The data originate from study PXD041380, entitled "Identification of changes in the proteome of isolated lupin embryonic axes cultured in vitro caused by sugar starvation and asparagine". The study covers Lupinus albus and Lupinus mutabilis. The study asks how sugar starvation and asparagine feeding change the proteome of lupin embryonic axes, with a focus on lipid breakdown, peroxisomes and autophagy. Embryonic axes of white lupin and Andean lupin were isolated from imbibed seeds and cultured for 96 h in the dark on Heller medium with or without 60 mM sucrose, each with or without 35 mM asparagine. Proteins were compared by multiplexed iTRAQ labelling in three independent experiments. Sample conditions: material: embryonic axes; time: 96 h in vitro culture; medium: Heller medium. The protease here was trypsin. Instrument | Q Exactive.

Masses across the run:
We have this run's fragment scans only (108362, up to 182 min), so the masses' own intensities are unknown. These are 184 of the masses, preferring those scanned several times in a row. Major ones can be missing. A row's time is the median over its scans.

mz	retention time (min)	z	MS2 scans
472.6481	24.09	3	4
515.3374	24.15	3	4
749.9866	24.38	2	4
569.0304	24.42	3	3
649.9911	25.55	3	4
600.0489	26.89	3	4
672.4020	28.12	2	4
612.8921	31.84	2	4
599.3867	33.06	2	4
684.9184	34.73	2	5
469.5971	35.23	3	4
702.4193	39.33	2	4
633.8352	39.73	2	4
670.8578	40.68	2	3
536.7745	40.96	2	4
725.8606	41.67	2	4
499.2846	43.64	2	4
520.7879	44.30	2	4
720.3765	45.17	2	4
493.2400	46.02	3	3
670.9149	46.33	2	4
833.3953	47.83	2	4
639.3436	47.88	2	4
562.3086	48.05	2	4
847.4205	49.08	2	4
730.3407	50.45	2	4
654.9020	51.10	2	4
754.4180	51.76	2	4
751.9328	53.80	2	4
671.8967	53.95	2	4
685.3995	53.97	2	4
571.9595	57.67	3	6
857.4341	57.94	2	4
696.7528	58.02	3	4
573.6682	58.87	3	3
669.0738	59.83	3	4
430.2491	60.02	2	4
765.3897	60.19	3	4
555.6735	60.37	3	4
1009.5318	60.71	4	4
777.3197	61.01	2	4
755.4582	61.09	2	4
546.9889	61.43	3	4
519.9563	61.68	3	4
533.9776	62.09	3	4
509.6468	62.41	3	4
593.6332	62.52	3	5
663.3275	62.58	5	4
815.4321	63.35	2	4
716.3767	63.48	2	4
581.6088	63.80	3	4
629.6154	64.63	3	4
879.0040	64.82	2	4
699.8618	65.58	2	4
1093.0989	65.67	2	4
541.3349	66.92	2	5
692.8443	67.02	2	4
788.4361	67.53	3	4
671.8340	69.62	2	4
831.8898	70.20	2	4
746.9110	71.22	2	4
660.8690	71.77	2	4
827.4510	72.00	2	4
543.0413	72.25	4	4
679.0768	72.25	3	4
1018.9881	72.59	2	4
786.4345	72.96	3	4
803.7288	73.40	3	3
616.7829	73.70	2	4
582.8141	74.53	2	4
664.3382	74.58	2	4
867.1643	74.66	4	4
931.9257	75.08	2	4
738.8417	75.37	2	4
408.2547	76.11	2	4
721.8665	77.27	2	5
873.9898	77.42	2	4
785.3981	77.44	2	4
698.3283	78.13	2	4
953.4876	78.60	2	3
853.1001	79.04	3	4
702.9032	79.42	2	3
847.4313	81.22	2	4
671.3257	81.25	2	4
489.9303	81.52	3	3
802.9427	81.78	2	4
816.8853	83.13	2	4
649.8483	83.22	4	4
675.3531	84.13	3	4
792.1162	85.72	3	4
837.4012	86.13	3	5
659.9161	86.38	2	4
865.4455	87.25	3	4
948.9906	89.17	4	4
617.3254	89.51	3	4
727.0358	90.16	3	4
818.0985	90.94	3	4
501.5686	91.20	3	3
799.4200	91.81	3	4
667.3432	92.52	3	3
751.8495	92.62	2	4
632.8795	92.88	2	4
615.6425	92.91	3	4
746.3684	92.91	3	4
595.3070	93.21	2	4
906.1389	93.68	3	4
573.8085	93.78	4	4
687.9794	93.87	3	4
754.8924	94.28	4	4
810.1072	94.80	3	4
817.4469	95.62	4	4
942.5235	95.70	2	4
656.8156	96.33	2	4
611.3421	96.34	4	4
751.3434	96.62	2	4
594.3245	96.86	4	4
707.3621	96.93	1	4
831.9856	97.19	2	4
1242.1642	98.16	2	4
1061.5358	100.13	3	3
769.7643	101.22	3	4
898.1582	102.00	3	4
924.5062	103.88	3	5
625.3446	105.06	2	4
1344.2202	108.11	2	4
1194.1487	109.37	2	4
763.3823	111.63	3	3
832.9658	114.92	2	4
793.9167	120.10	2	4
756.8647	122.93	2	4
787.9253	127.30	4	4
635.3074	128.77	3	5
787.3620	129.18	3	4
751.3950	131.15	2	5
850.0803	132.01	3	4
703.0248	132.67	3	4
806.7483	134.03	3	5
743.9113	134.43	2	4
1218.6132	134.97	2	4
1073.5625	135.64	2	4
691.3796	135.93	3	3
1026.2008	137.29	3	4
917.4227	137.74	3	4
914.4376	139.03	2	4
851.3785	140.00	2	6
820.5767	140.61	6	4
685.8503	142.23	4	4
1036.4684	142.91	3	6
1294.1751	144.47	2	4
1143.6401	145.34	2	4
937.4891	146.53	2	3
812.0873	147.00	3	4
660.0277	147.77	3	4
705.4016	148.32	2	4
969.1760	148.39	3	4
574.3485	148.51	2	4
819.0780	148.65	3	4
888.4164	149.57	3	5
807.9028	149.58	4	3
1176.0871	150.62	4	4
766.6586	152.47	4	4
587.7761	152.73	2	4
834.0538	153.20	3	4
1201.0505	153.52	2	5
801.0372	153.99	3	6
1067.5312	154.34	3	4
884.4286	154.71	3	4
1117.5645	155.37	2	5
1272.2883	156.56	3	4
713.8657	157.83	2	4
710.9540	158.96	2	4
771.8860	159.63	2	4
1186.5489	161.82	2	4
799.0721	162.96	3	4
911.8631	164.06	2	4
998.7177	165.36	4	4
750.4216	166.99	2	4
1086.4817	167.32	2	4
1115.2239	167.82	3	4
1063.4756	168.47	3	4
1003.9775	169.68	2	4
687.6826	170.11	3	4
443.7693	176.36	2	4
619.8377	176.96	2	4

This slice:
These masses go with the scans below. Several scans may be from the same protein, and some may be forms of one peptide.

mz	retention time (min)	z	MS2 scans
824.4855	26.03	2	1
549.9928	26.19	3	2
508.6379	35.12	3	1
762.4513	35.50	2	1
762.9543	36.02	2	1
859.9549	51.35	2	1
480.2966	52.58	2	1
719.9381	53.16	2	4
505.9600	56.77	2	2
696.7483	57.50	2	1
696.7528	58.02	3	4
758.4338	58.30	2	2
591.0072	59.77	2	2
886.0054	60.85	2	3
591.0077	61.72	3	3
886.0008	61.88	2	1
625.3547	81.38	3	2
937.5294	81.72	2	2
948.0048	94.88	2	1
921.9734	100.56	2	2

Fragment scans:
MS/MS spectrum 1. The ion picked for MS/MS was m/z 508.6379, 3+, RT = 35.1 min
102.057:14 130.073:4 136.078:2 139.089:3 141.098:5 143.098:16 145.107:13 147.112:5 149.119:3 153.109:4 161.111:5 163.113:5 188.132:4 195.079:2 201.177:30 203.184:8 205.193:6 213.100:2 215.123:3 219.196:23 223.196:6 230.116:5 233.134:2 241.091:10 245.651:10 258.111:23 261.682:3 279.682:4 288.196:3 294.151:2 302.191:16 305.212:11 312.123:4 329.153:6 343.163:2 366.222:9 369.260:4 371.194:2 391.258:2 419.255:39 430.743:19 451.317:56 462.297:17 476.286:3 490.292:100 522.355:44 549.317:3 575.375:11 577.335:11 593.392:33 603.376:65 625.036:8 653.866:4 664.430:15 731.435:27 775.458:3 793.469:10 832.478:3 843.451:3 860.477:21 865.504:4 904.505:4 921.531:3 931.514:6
Peaks accounted for:
490.292: b2
603.376: b3
451.317: y1
522.355: y2
419.255: b1
593.392: y3
731.435: b4
860.477: b5
462.297: a2
664.430: y4
305.212: intact tag
793.469: y5
931.514: b6
904.505: y6-NH3
775.458: y5-H2O
921.531: y6
832.478: a5
843.451: b5-NH3
261.682: y2++
371.194: int(IQE)
343.163: int(EAAA)
391.258: a1
Possible sequences:
  (+304.21)-NAIQEAAAK(+304.21) (almost certain)
Source protein: CN hydrolase domain-containing protein (LLUT_LOCUS6816, A0AAV1W9U4, Lupinus luteus)

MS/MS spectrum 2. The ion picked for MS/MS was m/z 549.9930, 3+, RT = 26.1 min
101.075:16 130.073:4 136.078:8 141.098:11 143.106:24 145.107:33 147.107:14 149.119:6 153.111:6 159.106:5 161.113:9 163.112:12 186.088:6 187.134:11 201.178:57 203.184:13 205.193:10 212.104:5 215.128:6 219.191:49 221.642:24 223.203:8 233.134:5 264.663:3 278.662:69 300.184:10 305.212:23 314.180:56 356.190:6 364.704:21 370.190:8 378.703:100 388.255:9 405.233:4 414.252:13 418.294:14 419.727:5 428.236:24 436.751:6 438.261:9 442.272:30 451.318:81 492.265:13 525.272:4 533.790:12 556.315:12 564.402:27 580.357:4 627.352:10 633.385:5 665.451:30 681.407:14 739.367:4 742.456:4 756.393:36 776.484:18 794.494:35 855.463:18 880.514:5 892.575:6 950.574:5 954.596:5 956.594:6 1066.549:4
Peaks accounted for:
378.703: b4++
451.318: y1
278.662: b2++
314.180: b3++
756.393: b4
442.272: b1
665.451: y3
564.402: y2
221.642: b1++
428.236: b5++
305.212: intact tag
855.463: b5
776.484: y4-NH3
492.265: b6++
533.790: b7-H2O++
556.315: b2
627.352: b3
388.255: y4-H2O++
370.190: b4-NH3++
186.088: int(NA)
892.575: y5
419.727: b5-NH3++
1066.549: b7-H2O
739.367: b4-NH3
Possible sequences:
  (+304.21)-HNAEVQTLK(+304.21) (almost certain)
Source protein: Putative transcription factor bZIP family (Lalb_Chr01g0001171, A0A6A5PN83, Lupinus albus)

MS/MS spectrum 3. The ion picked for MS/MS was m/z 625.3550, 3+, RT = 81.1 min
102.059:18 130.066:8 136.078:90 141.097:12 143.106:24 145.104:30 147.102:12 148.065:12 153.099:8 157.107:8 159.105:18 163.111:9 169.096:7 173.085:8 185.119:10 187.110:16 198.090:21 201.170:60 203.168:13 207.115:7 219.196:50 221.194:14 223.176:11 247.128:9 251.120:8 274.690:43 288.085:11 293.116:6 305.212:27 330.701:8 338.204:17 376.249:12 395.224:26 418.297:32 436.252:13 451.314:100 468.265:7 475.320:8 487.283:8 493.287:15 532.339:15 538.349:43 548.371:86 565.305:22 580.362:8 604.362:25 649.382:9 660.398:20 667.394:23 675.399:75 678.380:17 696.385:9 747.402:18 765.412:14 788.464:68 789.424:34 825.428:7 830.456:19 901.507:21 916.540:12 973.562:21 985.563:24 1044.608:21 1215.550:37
Peaks accounted for:
451.314: y1
136.078: imm Y
538.349: y2
418.297: b1
305.212: intact tag
667.394: y3
973.562: b6
1044.608: b7
660.398: b3
830.456: y4
532.339: b2
649.382: y3-H2O
Possible sequences:
  (+304.21)-LNQEIAAYESK(+304.21) (almost certain)
Source protein: Putative transcription factor bZIP family (Lalb_Chr01g0001171, A0A6A5PN83, Lupinus albus)

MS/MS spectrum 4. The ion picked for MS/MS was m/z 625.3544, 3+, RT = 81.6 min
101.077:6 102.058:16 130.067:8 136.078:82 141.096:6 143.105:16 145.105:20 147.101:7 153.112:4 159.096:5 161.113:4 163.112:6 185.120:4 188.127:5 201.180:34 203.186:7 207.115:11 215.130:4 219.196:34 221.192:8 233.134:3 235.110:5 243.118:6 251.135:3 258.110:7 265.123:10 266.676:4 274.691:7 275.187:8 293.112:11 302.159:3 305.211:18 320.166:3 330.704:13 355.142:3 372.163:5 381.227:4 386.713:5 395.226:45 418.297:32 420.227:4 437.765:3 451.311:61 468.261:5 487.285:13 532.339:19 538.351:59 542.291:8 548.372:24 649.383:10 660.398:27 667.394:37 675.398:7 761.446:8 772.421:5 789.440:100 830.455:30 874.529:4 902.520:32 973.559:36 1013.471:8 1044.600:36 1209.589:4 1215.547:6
Same precursor as scan 3. The peaks in common include scan 3's b1, b2, b3, b6, b7, y2, y3 and y4.
Peaks accounted for:
789.440: b4
538.351: y2
667.394: y3
973.559: b6
1044.600: b7
902.520: b5
418.297: b1
830.455: y4
660.398: b3
532.339: b2
305.211: intact tag
293.112: int(YE)
649.383: y3-H2O
761.446: a4
258.110: int(QE)
235.110: int(AY)
772.421: b4-NH3
874.529: a5
Possible sequences:
  (+304.21)-LNQEIAAYESK(+304.21) (almost certain)
Source protein: Putative transcription factor bZIP family (Lalb_Chr01g0001171, A0A6A5PN83, Lupinus albus)

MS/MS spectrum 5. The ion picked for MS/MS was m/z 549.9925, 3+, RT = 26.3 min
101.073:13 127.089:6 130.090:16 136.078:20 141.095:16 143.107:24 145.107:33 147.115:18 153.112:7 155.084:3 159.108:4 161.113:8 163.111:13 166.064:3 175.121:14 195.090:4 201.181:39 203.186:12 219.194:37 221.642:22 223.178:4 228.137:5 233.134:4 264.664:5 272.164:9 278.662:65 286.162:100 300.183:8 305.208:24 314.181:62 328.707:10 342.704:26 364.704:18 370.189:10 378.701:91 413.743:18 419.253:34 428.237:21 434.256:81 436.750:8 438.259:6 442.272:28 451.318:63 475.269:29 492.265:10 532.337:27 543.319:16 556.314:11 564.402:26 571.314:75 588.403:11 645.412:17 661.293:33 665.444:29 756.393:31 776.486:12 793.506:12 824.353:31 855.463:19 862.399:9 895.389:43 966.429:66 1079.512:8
Same precursor as scan 2 and at about the same time. Shared peaks include that scan's b4, b4++, b5, b5++, b6++, y1, y2 and y3.
Peaks accounted for:
378.701: b4++
278.662: b2++
451.318: y1
314.181: b3++
756.393: b4
665.444: y3
442.272: b1
564.402: y2
221.642: b1++
428.237: b5++
855.463: b5
776.486: y4-NH3
793.506: y4
556.314: b2
492.265: b6++
370.189: b4-NH3++
Possible sequences:
  (+304.21)-HNAEVQTLK(+304.21) (almost certain)
Source protein: Putative transcription factor bZIP family (Lalb_Chr01g0001171, A0A6A5PN83, Lupinus albus)

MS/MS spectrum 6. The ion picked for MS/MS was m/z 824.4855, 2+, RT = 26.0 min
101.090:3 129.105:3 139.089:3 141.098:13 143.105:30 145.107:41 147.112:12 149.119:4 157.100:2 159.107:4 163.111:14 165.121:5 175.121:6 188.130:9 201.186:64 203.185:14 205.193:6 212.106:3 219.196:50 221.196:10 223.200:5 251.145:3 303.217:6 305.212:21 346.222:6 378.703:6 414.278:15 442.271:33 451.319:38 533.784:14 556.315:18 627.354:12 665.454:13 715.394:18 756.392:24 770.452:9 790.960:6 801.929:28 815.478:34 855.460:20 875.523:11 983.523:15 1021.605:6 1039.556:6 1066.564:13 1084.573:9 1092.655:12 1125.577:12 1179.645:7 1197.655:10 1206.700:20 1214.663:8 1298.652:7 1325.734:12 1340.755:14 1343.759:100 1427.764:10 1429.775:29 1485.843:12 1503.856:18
Same neutral mass as scan 2, at another charge and at about the same time. Shared peaks include scan 2's b1, b2, b3, b4, b4++, b5, y1 and y3.
Peaks accounted for:
451.319: y1
815.478: p-H2O++
442.271: b1
756.392: b4
305.212: intact tag
855.460: b5
1206.700: y8
556.315: b2
414.278: a1
983.523: b6
533.784: b7-H2O++
665.454: y3
1066.564: b7-H2O
627.354: b3
1092.655: y7
1197.655: b8
1084.573: b7
1179.645: b8-H2O
1021.605: y6
378.703: b4++
Possible sequences:
  (+304.21)-HNAEVQTLK(+304.21) (almost certain)
Source protein: Putative transcription factor bZIP family (Lalb_Chr01g0001171, A0A6A5PN83, Lupinus albus)

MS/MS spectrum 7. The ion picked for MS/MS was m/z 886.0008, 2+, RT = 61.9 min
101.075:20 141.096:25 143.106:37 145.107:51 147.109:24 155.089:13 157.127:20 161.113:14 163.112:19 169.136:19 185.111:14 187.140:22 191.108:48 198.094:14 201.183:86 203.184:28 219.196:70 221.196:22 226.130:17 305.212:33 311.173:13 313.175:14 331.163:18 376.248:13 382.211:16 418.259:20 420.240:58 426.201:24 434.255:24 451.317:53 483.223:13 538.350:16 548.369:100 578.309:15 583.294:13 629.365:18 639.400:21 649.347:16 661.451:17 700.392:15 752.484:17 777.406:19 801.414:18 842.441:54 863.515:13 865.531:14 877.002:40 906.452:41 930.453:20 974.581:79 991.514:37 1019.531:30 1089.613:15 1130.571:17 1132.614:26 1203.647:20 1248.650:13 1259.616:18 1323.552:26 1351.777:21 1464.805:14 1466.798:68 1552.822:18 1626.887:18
Peaks accounted for:
420.240: b1
451.317: y1
906.452: b6
877.002: p-H2O++
305.212: intact tag
1019.531: b7
1132.614: b8
639.400: y3
1351.777: y10
777.406: b5
752.484: y4
649.347: b4
538.350: y2
578.309: b3
Possible sequences:
  (+304.21)-DGTAQEILTSK(+304.21) (highly likely)
Source protein: a variant or close relative of Putative transcription factor bZIP family (Lalb_Chr01g0001171, A0A6A5PN83, Lupinus albus)

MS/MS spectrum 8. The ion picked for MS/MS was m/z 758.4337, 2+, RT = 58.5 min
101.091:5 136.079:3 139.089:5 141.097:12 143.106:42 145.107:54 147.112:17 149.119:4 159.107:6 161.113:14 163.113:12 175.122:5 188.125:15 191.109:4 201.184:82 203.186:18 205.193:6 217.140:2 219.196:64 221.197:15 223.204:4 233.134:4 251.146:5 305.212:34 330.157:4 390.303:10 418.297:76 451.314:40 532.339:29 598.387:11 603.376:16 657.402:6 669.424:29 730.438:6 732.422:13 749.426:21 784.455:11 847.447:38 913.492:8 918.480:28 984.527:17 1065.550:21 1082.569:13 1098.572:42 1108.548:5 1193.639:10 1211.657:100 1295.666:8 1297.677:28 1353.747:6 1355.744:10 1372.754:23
Peaks accounted for:
418.297: b1
1098.572: y7
451.314: y1
847.447: b5
305.212: intact tag
532.339: b2
669.424: y3
918.480: b6
1065.550: b7
749.426: p-H2O++
984.527: y6
603.376: b3
732.422: b4
784.455: y4
598.387: y2
390.303: a1
913.492: y5
Possible sequences:
  (+304.21)-INAEDAFK(+304.21) (almost certain)
Source protein: Biotin carboxylase (Lalb_Chr09g0331941, A0A6A4Q1C1, Lupinus albus)

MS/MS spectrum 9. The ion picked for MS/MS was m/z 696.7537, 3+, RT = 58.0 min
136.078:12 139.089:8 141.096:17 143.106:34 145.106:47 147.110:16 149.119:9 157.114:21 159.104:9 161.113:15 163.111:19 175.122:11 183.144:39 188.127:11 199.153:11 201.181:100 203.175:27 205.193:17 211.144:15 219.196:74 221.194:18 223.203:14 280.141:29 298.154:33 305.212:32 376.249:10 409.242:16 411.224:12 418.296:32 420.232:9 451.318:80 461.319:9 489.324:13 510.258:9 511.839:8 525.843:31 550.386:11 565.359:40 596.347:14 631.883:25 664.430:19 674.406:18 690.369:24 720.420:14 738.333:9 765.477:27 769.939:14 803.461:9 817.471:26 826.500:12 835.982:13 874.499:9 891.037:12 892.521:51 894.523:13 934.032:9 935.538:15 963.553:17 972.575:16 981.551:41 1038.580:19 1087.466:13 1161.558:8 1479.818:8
Peaks accounted for:
451.318: y1
565.359: b5-H2O++
418.296: b1
305.212: intact tag
525.843: b4++
631.883: b6++
1038.580: y6
769.939: b8++
835.982: y9++
826.500: y4
550.386: y2
461.319: b3++
Possible sequences:
  (+304.21)-LAK(+304.21)EPDEFVK(+304.21) (almost certain)
Source protein: Biotin carboxylase (Lalb_Chr09g0331941, A0A6A4Q1C1, Lupinus albus)

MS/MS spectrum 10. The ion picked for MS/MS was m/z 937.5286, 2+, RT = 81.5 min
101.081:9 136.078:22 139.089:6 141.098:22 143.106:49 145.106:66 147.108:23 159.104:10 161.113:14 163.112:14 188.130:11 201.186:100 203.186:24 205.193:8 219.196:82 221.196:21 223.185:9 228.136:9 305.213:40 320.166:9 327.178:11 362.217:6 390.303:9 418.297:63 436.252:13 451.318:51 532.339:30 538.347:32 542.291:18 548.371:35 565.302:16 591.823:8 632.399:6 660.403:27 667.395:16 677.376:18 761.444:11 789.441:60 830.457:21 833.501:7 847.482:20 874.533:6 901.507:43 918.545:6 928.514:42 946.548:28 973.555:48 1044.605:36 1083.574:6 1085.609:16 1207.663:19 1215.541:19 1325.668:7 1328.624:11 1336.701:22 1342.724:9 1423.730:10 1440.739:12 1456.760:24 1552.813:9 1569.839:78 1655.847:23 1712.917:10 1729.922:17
Same neutral mass as scan 3, in a different charge state and at about the same time. Recurring here: that scan's b2, b3, b6, b7, y1, y2, y3 and y4.
Peaks accounted for:
418.297: b1
789.441: b4
451.318: y1
973.555: b6
901.507: y5
928.514: p-H2O++
305.213: intact tag
1044.605: b7
538.347: y2
532.339: b2
660.403: b3
1456.760: y10
136.078: imm Y
1336.701: b9
830.457: y4
1207.663: b8
667.395: y3
1085.609: y7
761.444: a4
1423.730: b10
390.303: a1
1342.724: y9
1325.668: y9-NH3
632.399: a3
Possible sequences:
  (+304.21)-LNQEIAAYESK(+304.21) (almost certain)
Source protein: Putative transcription factor bZIP family (Lalb_Chr01g0001171, A0A6A5PN83, Lupinus albus)

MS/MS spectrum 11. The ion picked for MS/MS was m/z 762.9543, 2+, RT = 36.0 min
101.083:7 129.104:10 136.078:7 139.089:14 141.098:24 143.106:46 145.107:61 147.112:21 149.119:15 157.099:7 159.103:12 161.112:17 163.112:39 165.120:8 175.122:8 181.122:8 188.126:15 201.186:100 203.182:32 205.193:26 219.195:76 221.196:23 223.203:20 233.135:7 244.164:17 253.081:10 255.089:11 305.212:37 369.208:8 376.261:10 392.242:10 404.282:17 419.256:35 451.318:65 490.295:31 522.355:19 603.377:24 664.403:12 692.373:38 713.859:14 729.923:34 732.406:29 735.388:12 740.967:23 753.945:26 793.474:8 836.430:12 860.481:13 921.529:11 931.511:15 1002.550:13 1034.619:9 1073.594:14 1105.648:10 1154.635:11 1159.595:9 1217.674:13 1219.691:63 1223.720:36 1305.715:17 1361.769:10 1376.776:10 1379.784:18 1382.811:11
Peaks accounted for:
451.318: y1
305.212: intact tag
419.256: b1
490.295: b2
753.945: p-NH3++
603.377: b3
522.355: y2
931.511: b6
1073.594: b8
1002.550: b7
860.481: b5
921.529: y6
1105.648: y8
1034.619: y7
793.474: y5
Possible sequences:
  (+304.21)-NAIQEAAAK(+304.21) as its M+1 isotope (almost certain)
Source protein: CN hydrolase domain-containing protein (LLUT_LOCUS6816, A0AAV1W9U4, Lupinus luteus)

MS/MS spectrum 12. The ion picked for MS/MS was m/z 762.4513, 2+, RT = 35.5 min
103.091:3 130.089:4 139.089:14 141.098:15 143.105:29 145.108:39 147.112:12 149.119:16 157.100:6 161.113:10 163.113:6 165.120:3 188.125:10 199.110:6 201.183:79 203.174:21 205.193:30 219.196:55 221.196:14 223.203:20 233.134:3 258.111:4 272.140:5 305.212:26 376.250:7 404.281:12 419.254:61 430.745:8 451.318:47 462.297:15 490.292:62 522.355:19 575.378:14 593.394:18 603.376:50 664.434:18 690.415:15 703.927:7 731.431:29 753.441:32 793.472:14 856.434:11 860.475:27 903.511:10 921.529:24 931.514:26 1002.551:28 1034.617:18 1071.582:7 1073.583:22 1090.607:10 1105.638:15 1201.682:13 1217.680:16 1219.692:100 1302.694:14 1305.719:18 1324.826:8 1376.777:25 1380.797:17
Same neutral mass as scan 1, in a different charge state and at about the same time. The peaks in common include that scan's b5, b6, y1, y2, y3, y4, y5 and y6.
Peaks accounted for:
490.292: b2
419.254: b1
603.376: b3
451.318: y1
753.441: p-H2O++
731.431: b4
1002.551: b7
860.475: b5
931.514: b6
305.212: intact tag
921.529: y6
1073.583: b8
522.355: y2
1034.617: y7
664.434: y4
593.394: y3
462.297: a2
575.378: a3
793.472: y5
903.511: y6-H2O
Possible sequences:
  (+304.21)-NAIQEAAAK(+304.21) (almost certain)
Source protein: CN hydrolase domain-containing protein (LLUT_LOCUS6816, A0AAV1W9U4, Lupinus luteus)

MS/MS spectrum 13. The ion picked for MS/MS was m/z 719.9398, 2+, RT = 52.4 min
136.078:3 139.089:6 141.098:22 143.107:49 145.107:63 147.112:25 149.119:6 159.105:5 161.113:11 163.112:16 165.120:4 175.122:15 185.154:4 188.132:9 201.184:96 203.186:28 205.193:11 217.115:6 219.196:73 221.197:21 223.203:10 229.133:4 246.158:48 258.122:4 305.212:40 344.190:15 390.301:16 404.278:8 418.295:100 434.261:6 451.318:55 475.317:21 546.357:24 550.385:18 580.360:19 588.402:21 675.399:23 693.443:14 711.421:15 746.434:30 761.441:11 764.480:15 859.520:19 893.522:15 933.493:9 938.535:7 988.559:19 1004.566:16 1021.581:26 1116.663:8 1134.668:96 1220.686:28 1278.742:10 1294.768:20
Peaks accounted for:
418.295: b1
451.318: y1
305.212: intact tag
746.434: b4
1021.581: y6
546.357: b2
675.399: b3
859.520: b5
988.559: b6
580.360: y2
390.301: a1
893.522: y5
711.421: p-NH3++
764.480: y4
693.443: y3
Possible sequences:
  (+304.21)-LQEAIEK(+304.21) (highly likely)
Source protein: Putative transcription factor bZIP family (Lalb_Chr01g0001171, A0A6A5PN83, Lupinus albus)

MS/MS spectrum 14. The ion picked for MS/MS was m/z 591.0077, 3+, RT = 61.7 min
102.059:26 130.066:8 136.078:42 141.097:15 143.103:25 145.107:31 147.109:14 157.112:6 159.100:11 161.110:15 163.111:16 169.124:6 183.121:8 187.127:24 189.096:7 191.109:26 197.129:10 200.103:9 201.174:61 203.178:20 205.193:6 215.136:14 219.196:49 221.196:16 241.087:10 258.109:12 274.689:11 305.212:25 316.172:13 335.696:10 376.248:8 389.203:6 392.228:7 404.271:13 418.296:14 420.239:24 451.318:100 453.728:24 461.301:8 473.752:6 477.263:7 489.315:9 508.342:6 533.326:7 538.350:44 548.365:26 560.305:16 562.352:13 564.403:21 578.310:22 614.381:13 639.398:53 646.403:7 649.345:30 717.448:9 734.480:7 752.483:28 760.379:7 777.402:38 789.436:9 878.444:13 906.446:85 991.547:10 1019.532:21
Same neutral mass as scan 7, in a different charge state and at about the same time. The peaks in common include that scan's b4, b5, b6, b7, y1, y2, y3 and y4.
Peaks accounted for:
451.318: y1
906.446: b6
639.398: y3
538.350: y2
777.402: b5
649.345: b4
752.483: y4
305.212: intact tag
420.239: b1
578.310: b3
1019.532: b7
477.263: b2
760.379: b5-NH3
Possible sequences:
  (+304.21)-DGTAQEILTSK(+304.21) (almost certain)
Source protein: a variant or close relative of Putative transcription factor bZIP family (Lalb_Chr01g0001171, A0A6A5PN83, Lupinus albus)

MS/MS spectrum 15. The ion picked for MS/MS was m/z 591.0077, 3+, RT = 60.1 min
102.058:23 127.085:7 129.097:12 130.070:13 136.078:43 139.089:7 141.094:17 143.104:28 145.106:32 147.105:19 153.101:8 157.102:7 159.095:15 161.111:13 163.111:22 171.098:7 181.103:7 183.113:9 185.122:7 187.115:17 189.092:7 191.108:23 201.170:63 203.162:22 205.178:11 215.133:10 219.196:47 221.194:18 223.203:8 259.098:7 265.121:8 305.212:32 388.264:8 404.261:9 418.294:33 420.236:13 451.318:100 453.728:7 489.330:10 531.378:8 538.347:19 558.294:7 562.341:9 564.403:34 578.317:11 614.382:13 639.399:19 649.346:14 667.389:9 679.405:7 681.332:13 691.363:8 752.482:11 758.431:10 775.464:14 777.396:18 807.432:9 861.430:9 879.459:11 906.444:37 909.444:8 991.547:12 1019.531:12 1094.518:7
The same precursor as scan 14, but 2 min earlier. Shared peaks include that scan's b4, b5, b6, b7, y1, y2, y3 and y4.
Peaks accounted for:
451.318: y1
906.444: b6
305.212: intact tag
538.347: y2
639.399: y3
777.396: b5
649.346: b4
420.236: b1
1019.531: b7
752.482: y4
667.389: y10-H2O++
Possible sequences:
  (+304.21)-DGTAQEILTSK(+304.21) (almost certain)
Source protein: a variant or close relative of Putative transcription factor bZIP family (Lalb_Chr01g0001171, A0A6A5PN83, Lupinus albus)

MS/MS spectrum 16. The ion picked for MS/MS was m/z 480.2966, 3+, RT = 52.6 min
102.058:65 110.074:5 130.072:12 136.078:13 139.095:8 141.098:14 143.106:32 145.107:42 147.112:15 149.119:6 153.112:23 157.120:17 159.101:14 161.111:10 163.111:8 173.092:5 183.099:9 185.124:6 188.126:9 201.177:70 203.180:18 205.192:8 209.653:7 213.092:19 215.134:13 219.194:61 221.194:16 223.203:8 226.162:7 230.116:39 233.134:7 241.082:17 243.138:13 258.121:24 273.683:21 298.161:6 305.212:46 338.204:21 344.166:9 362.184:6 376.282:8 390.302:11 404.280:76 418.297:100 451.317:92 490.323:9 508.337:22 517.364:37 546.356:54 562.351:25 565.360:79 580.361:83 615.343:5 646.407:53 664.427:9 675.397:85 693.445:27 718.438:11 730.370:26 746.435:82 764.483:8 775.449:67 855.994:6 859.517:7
Same neutral mass as scan 13, at another charge and at about the same time. Shared peaks include scan 13's b2, b3, b4, b5, y1, y2, y3 and y4.
Peaks accounted for:
418.297: b1
451.317: y1
675.397: b3
580.361: y2
746.435: b4
546.356: b2
305.212: intact tag
693.445: y3
562.351: y2-H2O
390.302: a1
718.438: a4
764.483: y4
226.162: y1++
859.517: b5
Possible sequences:
  (+304.21)-LQEAIEK(+304.21) (highly likely)
Source protein: Putative transcription factor bZIP family (Lalb_Chr01g0001171, A0A6A5PN83, Lupinus albus)
Probably mixed in: (+304.21)-VIEEVGGK(+304.21), charge 3, m/z 480.30; its peaks: y2 508.337, b2 517.364, y3 565.360, b3 646.407, y4 664.427, b4 775.449

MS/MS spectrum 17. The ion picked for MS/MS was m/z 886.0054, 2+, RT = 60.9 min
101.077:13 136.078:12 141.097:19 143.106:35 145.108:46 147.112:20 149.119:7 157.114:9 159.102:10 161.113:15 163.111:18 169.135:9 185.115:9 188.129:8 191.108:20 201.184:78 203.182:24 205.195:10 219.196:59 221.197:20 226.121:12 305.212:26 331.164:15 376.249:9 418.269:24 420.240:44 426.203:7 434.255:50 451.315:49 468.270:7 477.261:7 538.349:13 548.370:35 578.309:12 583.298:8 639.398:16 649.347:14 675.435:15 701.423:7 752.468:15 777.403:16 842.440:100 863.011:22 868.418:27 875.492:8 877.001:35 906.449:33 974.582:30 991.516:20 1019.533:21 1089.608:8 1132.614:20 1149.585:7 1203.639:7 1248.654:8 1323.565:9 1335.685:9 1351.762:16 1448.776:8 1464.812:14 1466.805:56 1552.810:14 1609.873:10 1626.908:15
The same neutral mass as scan 14, at another charge. Shared peaks include that scan's b3, b4, b5, b6, b7, y1, y2 and y3.
Peaks accounted for:
451.315: y1
420.240: b1
877.001: p-H2O++
906.449: b6
305.212: intact tag
1019.533: b7
1132.614: b8
639.398: y3
1351.762: y10
777.403: b5
649.347: b4
538.349: y2
578.309: b3
477.261: b2
Possible sequences:
  (+304.21)-DGTAQEILTSK(+304.21) (almost certain)
Source protein: a variant or close relative of Putative transcription factor bZIP family (Lalb_Chr01g0001171, A0A6A5PN83, Lupinus albus)

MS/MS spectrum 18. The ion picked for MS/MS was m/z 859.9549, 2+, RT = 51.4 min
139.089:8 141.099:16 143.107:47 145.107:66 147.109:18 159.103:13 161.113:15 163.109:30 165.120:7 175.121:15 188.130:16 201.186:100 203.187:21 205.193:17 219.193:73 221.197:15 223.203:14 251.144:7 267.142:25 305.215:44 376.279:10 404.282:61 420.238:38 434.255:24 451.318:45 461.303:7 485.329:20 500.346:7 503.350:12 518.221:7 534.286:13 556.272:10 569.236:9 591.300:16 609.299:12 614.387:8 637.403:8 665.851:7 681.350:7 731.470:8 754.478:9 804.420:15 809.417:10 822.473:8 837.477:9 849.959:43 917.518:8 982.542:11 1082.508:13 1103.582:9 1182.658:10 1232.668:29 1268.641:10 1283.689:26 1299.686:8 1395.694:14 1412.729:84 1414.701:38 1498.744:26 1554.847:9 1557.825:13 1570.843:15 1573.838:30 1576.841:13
Peaks accounted for:
451.318: y1
305.215: intact tag
420.238: b1
534.286: b2
1082.508: b7
809.417: b4
1299.686: y8
637.403: y2
681.350: b3
Possible sequences:
  (+304.21)-DNFQSGEWK(+304.21) (highly likely)
Source protein: phenylalanine--tRNA ligase (Lalb_Chr01g0002541, A0A6A4R4S7, Lupinus albus)

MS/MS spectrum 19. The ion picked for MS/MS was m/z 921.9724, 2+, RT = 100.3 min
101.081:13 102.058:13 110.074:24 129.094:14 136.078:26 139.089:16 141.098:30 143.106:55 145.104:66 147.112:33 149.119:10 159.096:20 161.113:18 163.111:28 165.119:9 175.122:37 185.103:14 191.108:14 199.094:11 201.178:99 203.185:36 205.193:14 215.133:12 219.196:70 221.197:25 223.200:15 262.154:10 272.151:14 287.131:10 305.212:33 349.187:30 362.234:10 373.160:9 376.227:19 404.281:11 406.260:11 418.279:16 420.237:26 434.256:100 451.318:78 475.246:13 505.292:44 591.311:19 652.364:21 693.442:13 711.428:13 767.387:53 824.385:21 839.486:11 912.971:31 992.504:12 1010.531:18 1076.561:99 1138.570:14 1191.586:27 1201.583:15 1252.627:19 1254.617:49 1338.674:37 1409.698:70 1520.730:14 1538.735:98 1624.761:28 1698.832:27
Peaks accounted for:
434.256: b1
1076.561: y10
1409.698: y13
767.387: b4
505.292: b2
175.122: y1
1338.674: y12
305.212: intact tag
912.971: p-H2O++
349.187: y3
1191.586: y11
652.364: b3
1252.627: b9
591.311: y5
992.504: b7-H2O
406.260: a1
262.154: y2
Possible sequences:
  (+304.21)-EAFDGVSLELESSR (almost certain)
Source protein: Putative transcription factor bZIP family (Lalb_Chr01g0001171, A0A6A5PN83, Lupinus albus)

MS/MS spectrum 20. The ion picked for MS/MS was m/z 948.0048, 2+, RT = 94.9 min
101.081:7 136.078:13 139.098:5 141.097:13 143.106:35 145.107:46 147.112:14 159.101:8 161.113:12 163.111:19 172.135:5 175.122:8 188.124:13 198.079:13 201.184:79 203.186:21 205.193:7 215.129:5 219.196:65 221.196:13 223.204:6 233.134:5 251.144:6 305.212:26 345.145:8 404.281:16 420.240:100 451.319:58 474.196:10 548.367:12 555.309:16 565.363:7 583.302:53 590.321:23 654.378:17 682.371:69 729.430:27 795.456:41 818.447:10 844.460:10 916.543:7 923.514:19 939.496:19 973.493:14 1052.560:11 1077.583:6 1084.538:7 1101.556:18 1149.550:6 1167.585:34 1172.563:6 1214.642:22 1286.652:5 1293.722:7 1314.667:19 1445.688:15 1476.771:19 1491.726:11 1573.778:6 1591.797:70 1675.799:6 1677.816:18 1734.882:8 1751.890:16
Peaks accounted for:
590.321: y5
939.496: p-NH3++
404.281: b1
1491.726: y13
818.447: y7
175.122: y1
1149.550: y10
1077.583: b7
Possible sequences:
  (+304.21)-VTQLESDLN(+0.98)QSSLR (less likely)
Source protein: a variant or close relative of Putative transcription factor bZIP family (Lalb_Chr01g0001171, A0A6A5PN83, Lupinus albus), if the peptide is right

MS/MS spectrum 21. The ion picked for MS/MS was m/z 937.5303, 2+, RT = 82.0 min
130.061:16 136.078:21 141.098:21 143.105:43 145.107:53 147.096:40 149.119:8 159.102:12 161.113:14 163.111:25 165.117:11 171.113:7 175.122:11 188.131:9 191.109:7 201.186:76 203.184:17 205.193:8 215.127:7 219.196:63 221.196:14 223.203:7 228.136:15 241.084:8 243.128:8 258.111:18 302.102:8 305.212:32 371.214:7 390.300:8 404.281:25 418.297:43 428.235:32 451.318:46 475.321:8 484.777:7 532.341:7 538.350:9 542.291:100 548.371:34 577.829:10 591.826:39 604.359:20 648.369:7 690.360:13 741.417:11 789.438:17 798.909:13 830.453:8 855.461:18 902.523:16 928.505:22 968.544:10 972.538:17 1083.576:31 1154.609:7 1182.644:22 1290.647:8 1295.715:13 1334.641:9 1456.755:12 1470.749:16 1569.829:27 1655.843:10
Same neutral mass as scan 3, at another charge. Recurring here: that scan's b1, b2, y1, y2 and y4.
Peaks accounted for:
451.318: y1
418.297: b1
305.212: intact tag
136.078: imm Y
972.538: y6
789.438: b4
902.523: b5
1456.755: y10
538.350: y2
830.453: y4
390.300: a1
532.341: b2
Possible sequences:
  (+304.21)-LNQEIAAYESK(+304.21) (almost certain)
Source protein: Putative transcription factor bZIP family (Lalb_Chr01g0001171, A0A6A5PN83, Lupinus albus)

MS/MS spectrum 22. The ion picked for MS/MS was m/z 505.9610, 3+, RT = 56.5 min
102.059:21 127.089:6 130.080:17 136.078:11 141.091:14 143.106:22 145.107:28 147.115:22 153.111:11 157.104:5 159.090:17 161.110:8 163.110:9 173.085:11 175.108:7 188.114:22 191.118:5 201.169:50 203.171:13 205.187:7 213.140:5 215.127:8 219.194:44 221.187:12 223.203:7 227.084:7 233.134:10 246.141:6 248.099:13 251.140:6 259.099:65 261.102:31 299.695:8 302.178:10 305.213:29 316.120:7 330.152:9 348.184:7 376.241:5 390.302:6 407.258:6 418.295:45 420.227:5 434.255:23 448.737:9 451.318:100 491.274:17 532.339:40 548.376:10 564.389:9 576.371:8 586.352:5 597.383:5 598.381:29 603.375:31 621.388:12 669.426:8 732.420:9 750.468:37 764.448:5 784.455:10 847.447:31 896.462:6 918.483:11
Same neutral mass as scan 8, in a different charge state, but 2 min earlier. The peaks in common include that scan's b3, b4, b5, b6, y1, y2, y3 and y4.
Peaks accounted for:
451.318: y1
418.295: b1
532.339: b2
847.447: b5
603.375: b3
305.213: intact tag
598.381: y2
918.483: b6
784.455: y4
732.420: b4
448.737: y5-NH3++
669.426: y3
299.695: y2++
896.462: y5-NH3
390.302: a1
586.352: b3-NH3
Possible sequences:
  (+304.21)-INAEDAFK(+304.21) (almost certain)
Source protein: Biotin carboxylase (Lalb_Chr09g0331941, A0A6A4Q1C1, Lupinus albus)

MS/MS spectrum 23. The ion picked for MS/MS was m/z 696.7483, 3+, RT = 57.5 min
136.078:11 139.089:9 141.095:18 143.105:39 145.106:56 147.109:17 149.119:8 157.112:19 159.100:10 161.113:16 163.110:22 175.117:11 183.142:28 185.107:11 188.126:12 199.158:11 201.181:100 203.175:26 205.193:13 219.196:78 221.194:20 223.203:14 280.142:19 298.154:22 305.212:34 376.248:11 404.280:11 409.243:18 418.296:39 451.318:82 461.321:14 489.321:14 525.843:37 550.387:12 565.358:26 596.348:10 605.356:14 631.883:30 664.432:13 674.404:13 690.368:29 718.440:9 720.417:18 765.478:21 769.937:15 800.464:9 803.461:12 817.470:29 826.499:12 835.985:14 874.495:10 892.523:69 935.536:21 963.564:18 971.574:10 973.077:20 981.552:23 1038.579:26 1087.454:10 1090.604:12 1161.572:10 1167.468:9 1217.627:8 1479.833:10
Same precursor as scan 9. The peaks in common include that scan's b4++, b6++, b8++, y1, y2, y4, y6 and y9++.
Peaks accounted for:
451.318: y1
418.296: b1
525.843: b4++
305.212: intact tag
631.883: b6++
1038.579: y6
769.937: b8++
835.985: y9++
461.321: b3++
550.387: y2
826.499: y4
800.464: y8++
Possible sequences:
  (+304.21)-LAK(+304.21)EPDEFVK(+304.21) (highly likely)
Source protein: Biotin carboxylase (Lalb_Chr09g0331941, A0A6A4Q1C1, Lupinus albus)

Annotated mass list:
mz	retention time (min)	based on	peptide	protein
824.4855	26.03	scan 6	(+304.21)-HNAEVQTLK(+304.21)	Putative transcription factor bZIP family (A0A6A5PN83)
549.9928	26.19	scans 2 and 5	(+304.21)-HNAEVQTLK(+304.21)	Putative transcription factor bZIP family (A0A6A5PN83)
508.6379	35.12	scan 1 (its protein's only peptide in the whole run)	(+304.21)-NAIQEAAAK(+304.21)	CN hydrolase domain-containing protein (A0AAV1W9U4) (rests on one peptide)
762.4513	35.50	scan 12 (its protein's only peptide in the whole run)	(+304.21)-NAIQEAAAK(+304.21)	CN hydrolase domain-containing protein (A0AAV1W9U4) (rests on one peptide)
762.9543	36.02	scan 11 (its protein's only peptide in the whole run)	(+304.21)-NAIQEAAAK(+304.21) as its M+1 isotope	CN hydrolase domain-containing protein (A0AAV1W9U4) (rests on one peptide)
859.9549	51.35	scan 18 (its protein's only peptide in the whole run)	(+304.21)-DNFQSGEWK(+304.21)	phenylalanine--tRNA ligase (A0A6A4R4S7) (rests on one peptide)
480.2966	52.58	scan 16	(+304.21)-LQEAIEK(+304.21)	Putative transcription factor bZIP family (A0A6A5PN83)
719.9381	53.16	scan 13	(+304.21)-LQEAIEK(+304.21)	Putative transcription factor bZIP family (A0A6A5PN83)
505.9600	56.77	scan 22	(+304.21)-INAEDAFK(+304.21)	Biotin carboxylase (A0A6A4Q1C1)
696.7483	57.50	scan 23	(+304.21)-LAK(+304.21)EPDEFVK(+304.21)	Biotin carboxylase (A0A6A4Q1C1)
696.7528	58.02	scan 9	(+304.21)-LAK(+304.21)EPDEFVK(+304.21)	Biotin carboxylase (A0A6A4Q1C1)
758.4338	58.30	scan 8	(+304.21)-INAEDAFK(+304.21)	Biotin carboxylase (A0A6A4Q1C1)
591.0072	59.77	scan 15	(+304.21)-DGTAQEILTSK(+304.21)	a variant or close relative of Putative transcription factor bZIP family (A0A6A5PN83)
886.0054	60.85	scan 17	(+304.21)-DGTAQEILTSK(+304.21)	a variant or close relative of Putative transcription factor bZIP family (A0A6A5PN83)
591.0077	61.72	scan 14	(+304.21)-DGTAQEILTSK(+304.21)	a variant or close relative of Putative transcription factor bZIP family (A0A6A5PN83)
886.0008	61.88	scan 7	(+304.21)-DGTAQEILTSK(+304.21)	a variant or close relative of Putative transcription factor bZIP family (A0A6A5PN83)
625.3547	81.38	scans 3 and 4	(+304.21)-LNQEIAAYESK(+304.21)	Putative transcription factor bZIP family (A0A6A5PN83)
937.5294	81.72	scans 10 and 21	(+304.21)-LNQEIAAYESK(+304.21)	Putative transcription factor bZIP family (A0A6A5PN83)
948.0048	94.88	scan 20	(+304.21)-VTQLESDLN(+0.98)QSSLR (only a guess)	a variant or close relative of Putative transcription factor bZIP family (A0A6A5PN83), if the peptide is right
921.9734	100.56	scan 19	(+304.21)-EAFDGVSLELESSR	Putative transcription factor bZIP family (A0A6A5PN83)

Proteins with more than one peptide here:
- Scans 2, 3, 4, 5, 6, 7, 10, 13, 14, 15, 16, 17, 19 and 21: 5 peptides of Putative transcription factor bZIP family (Lalb_Chr01g0001171, A0A6A5PN83, Lupinus albus) or of its close relatives. Scan 20 may belong here too.
- Scans 8, 9, 22 and 23: 2 peptides of Biotin carboxylase (Lalb_Chr09g0331941, A0A6A4Q1C1, Lupinus albus). These scans cover residues 252-261 and 421-428 of its 543 residues.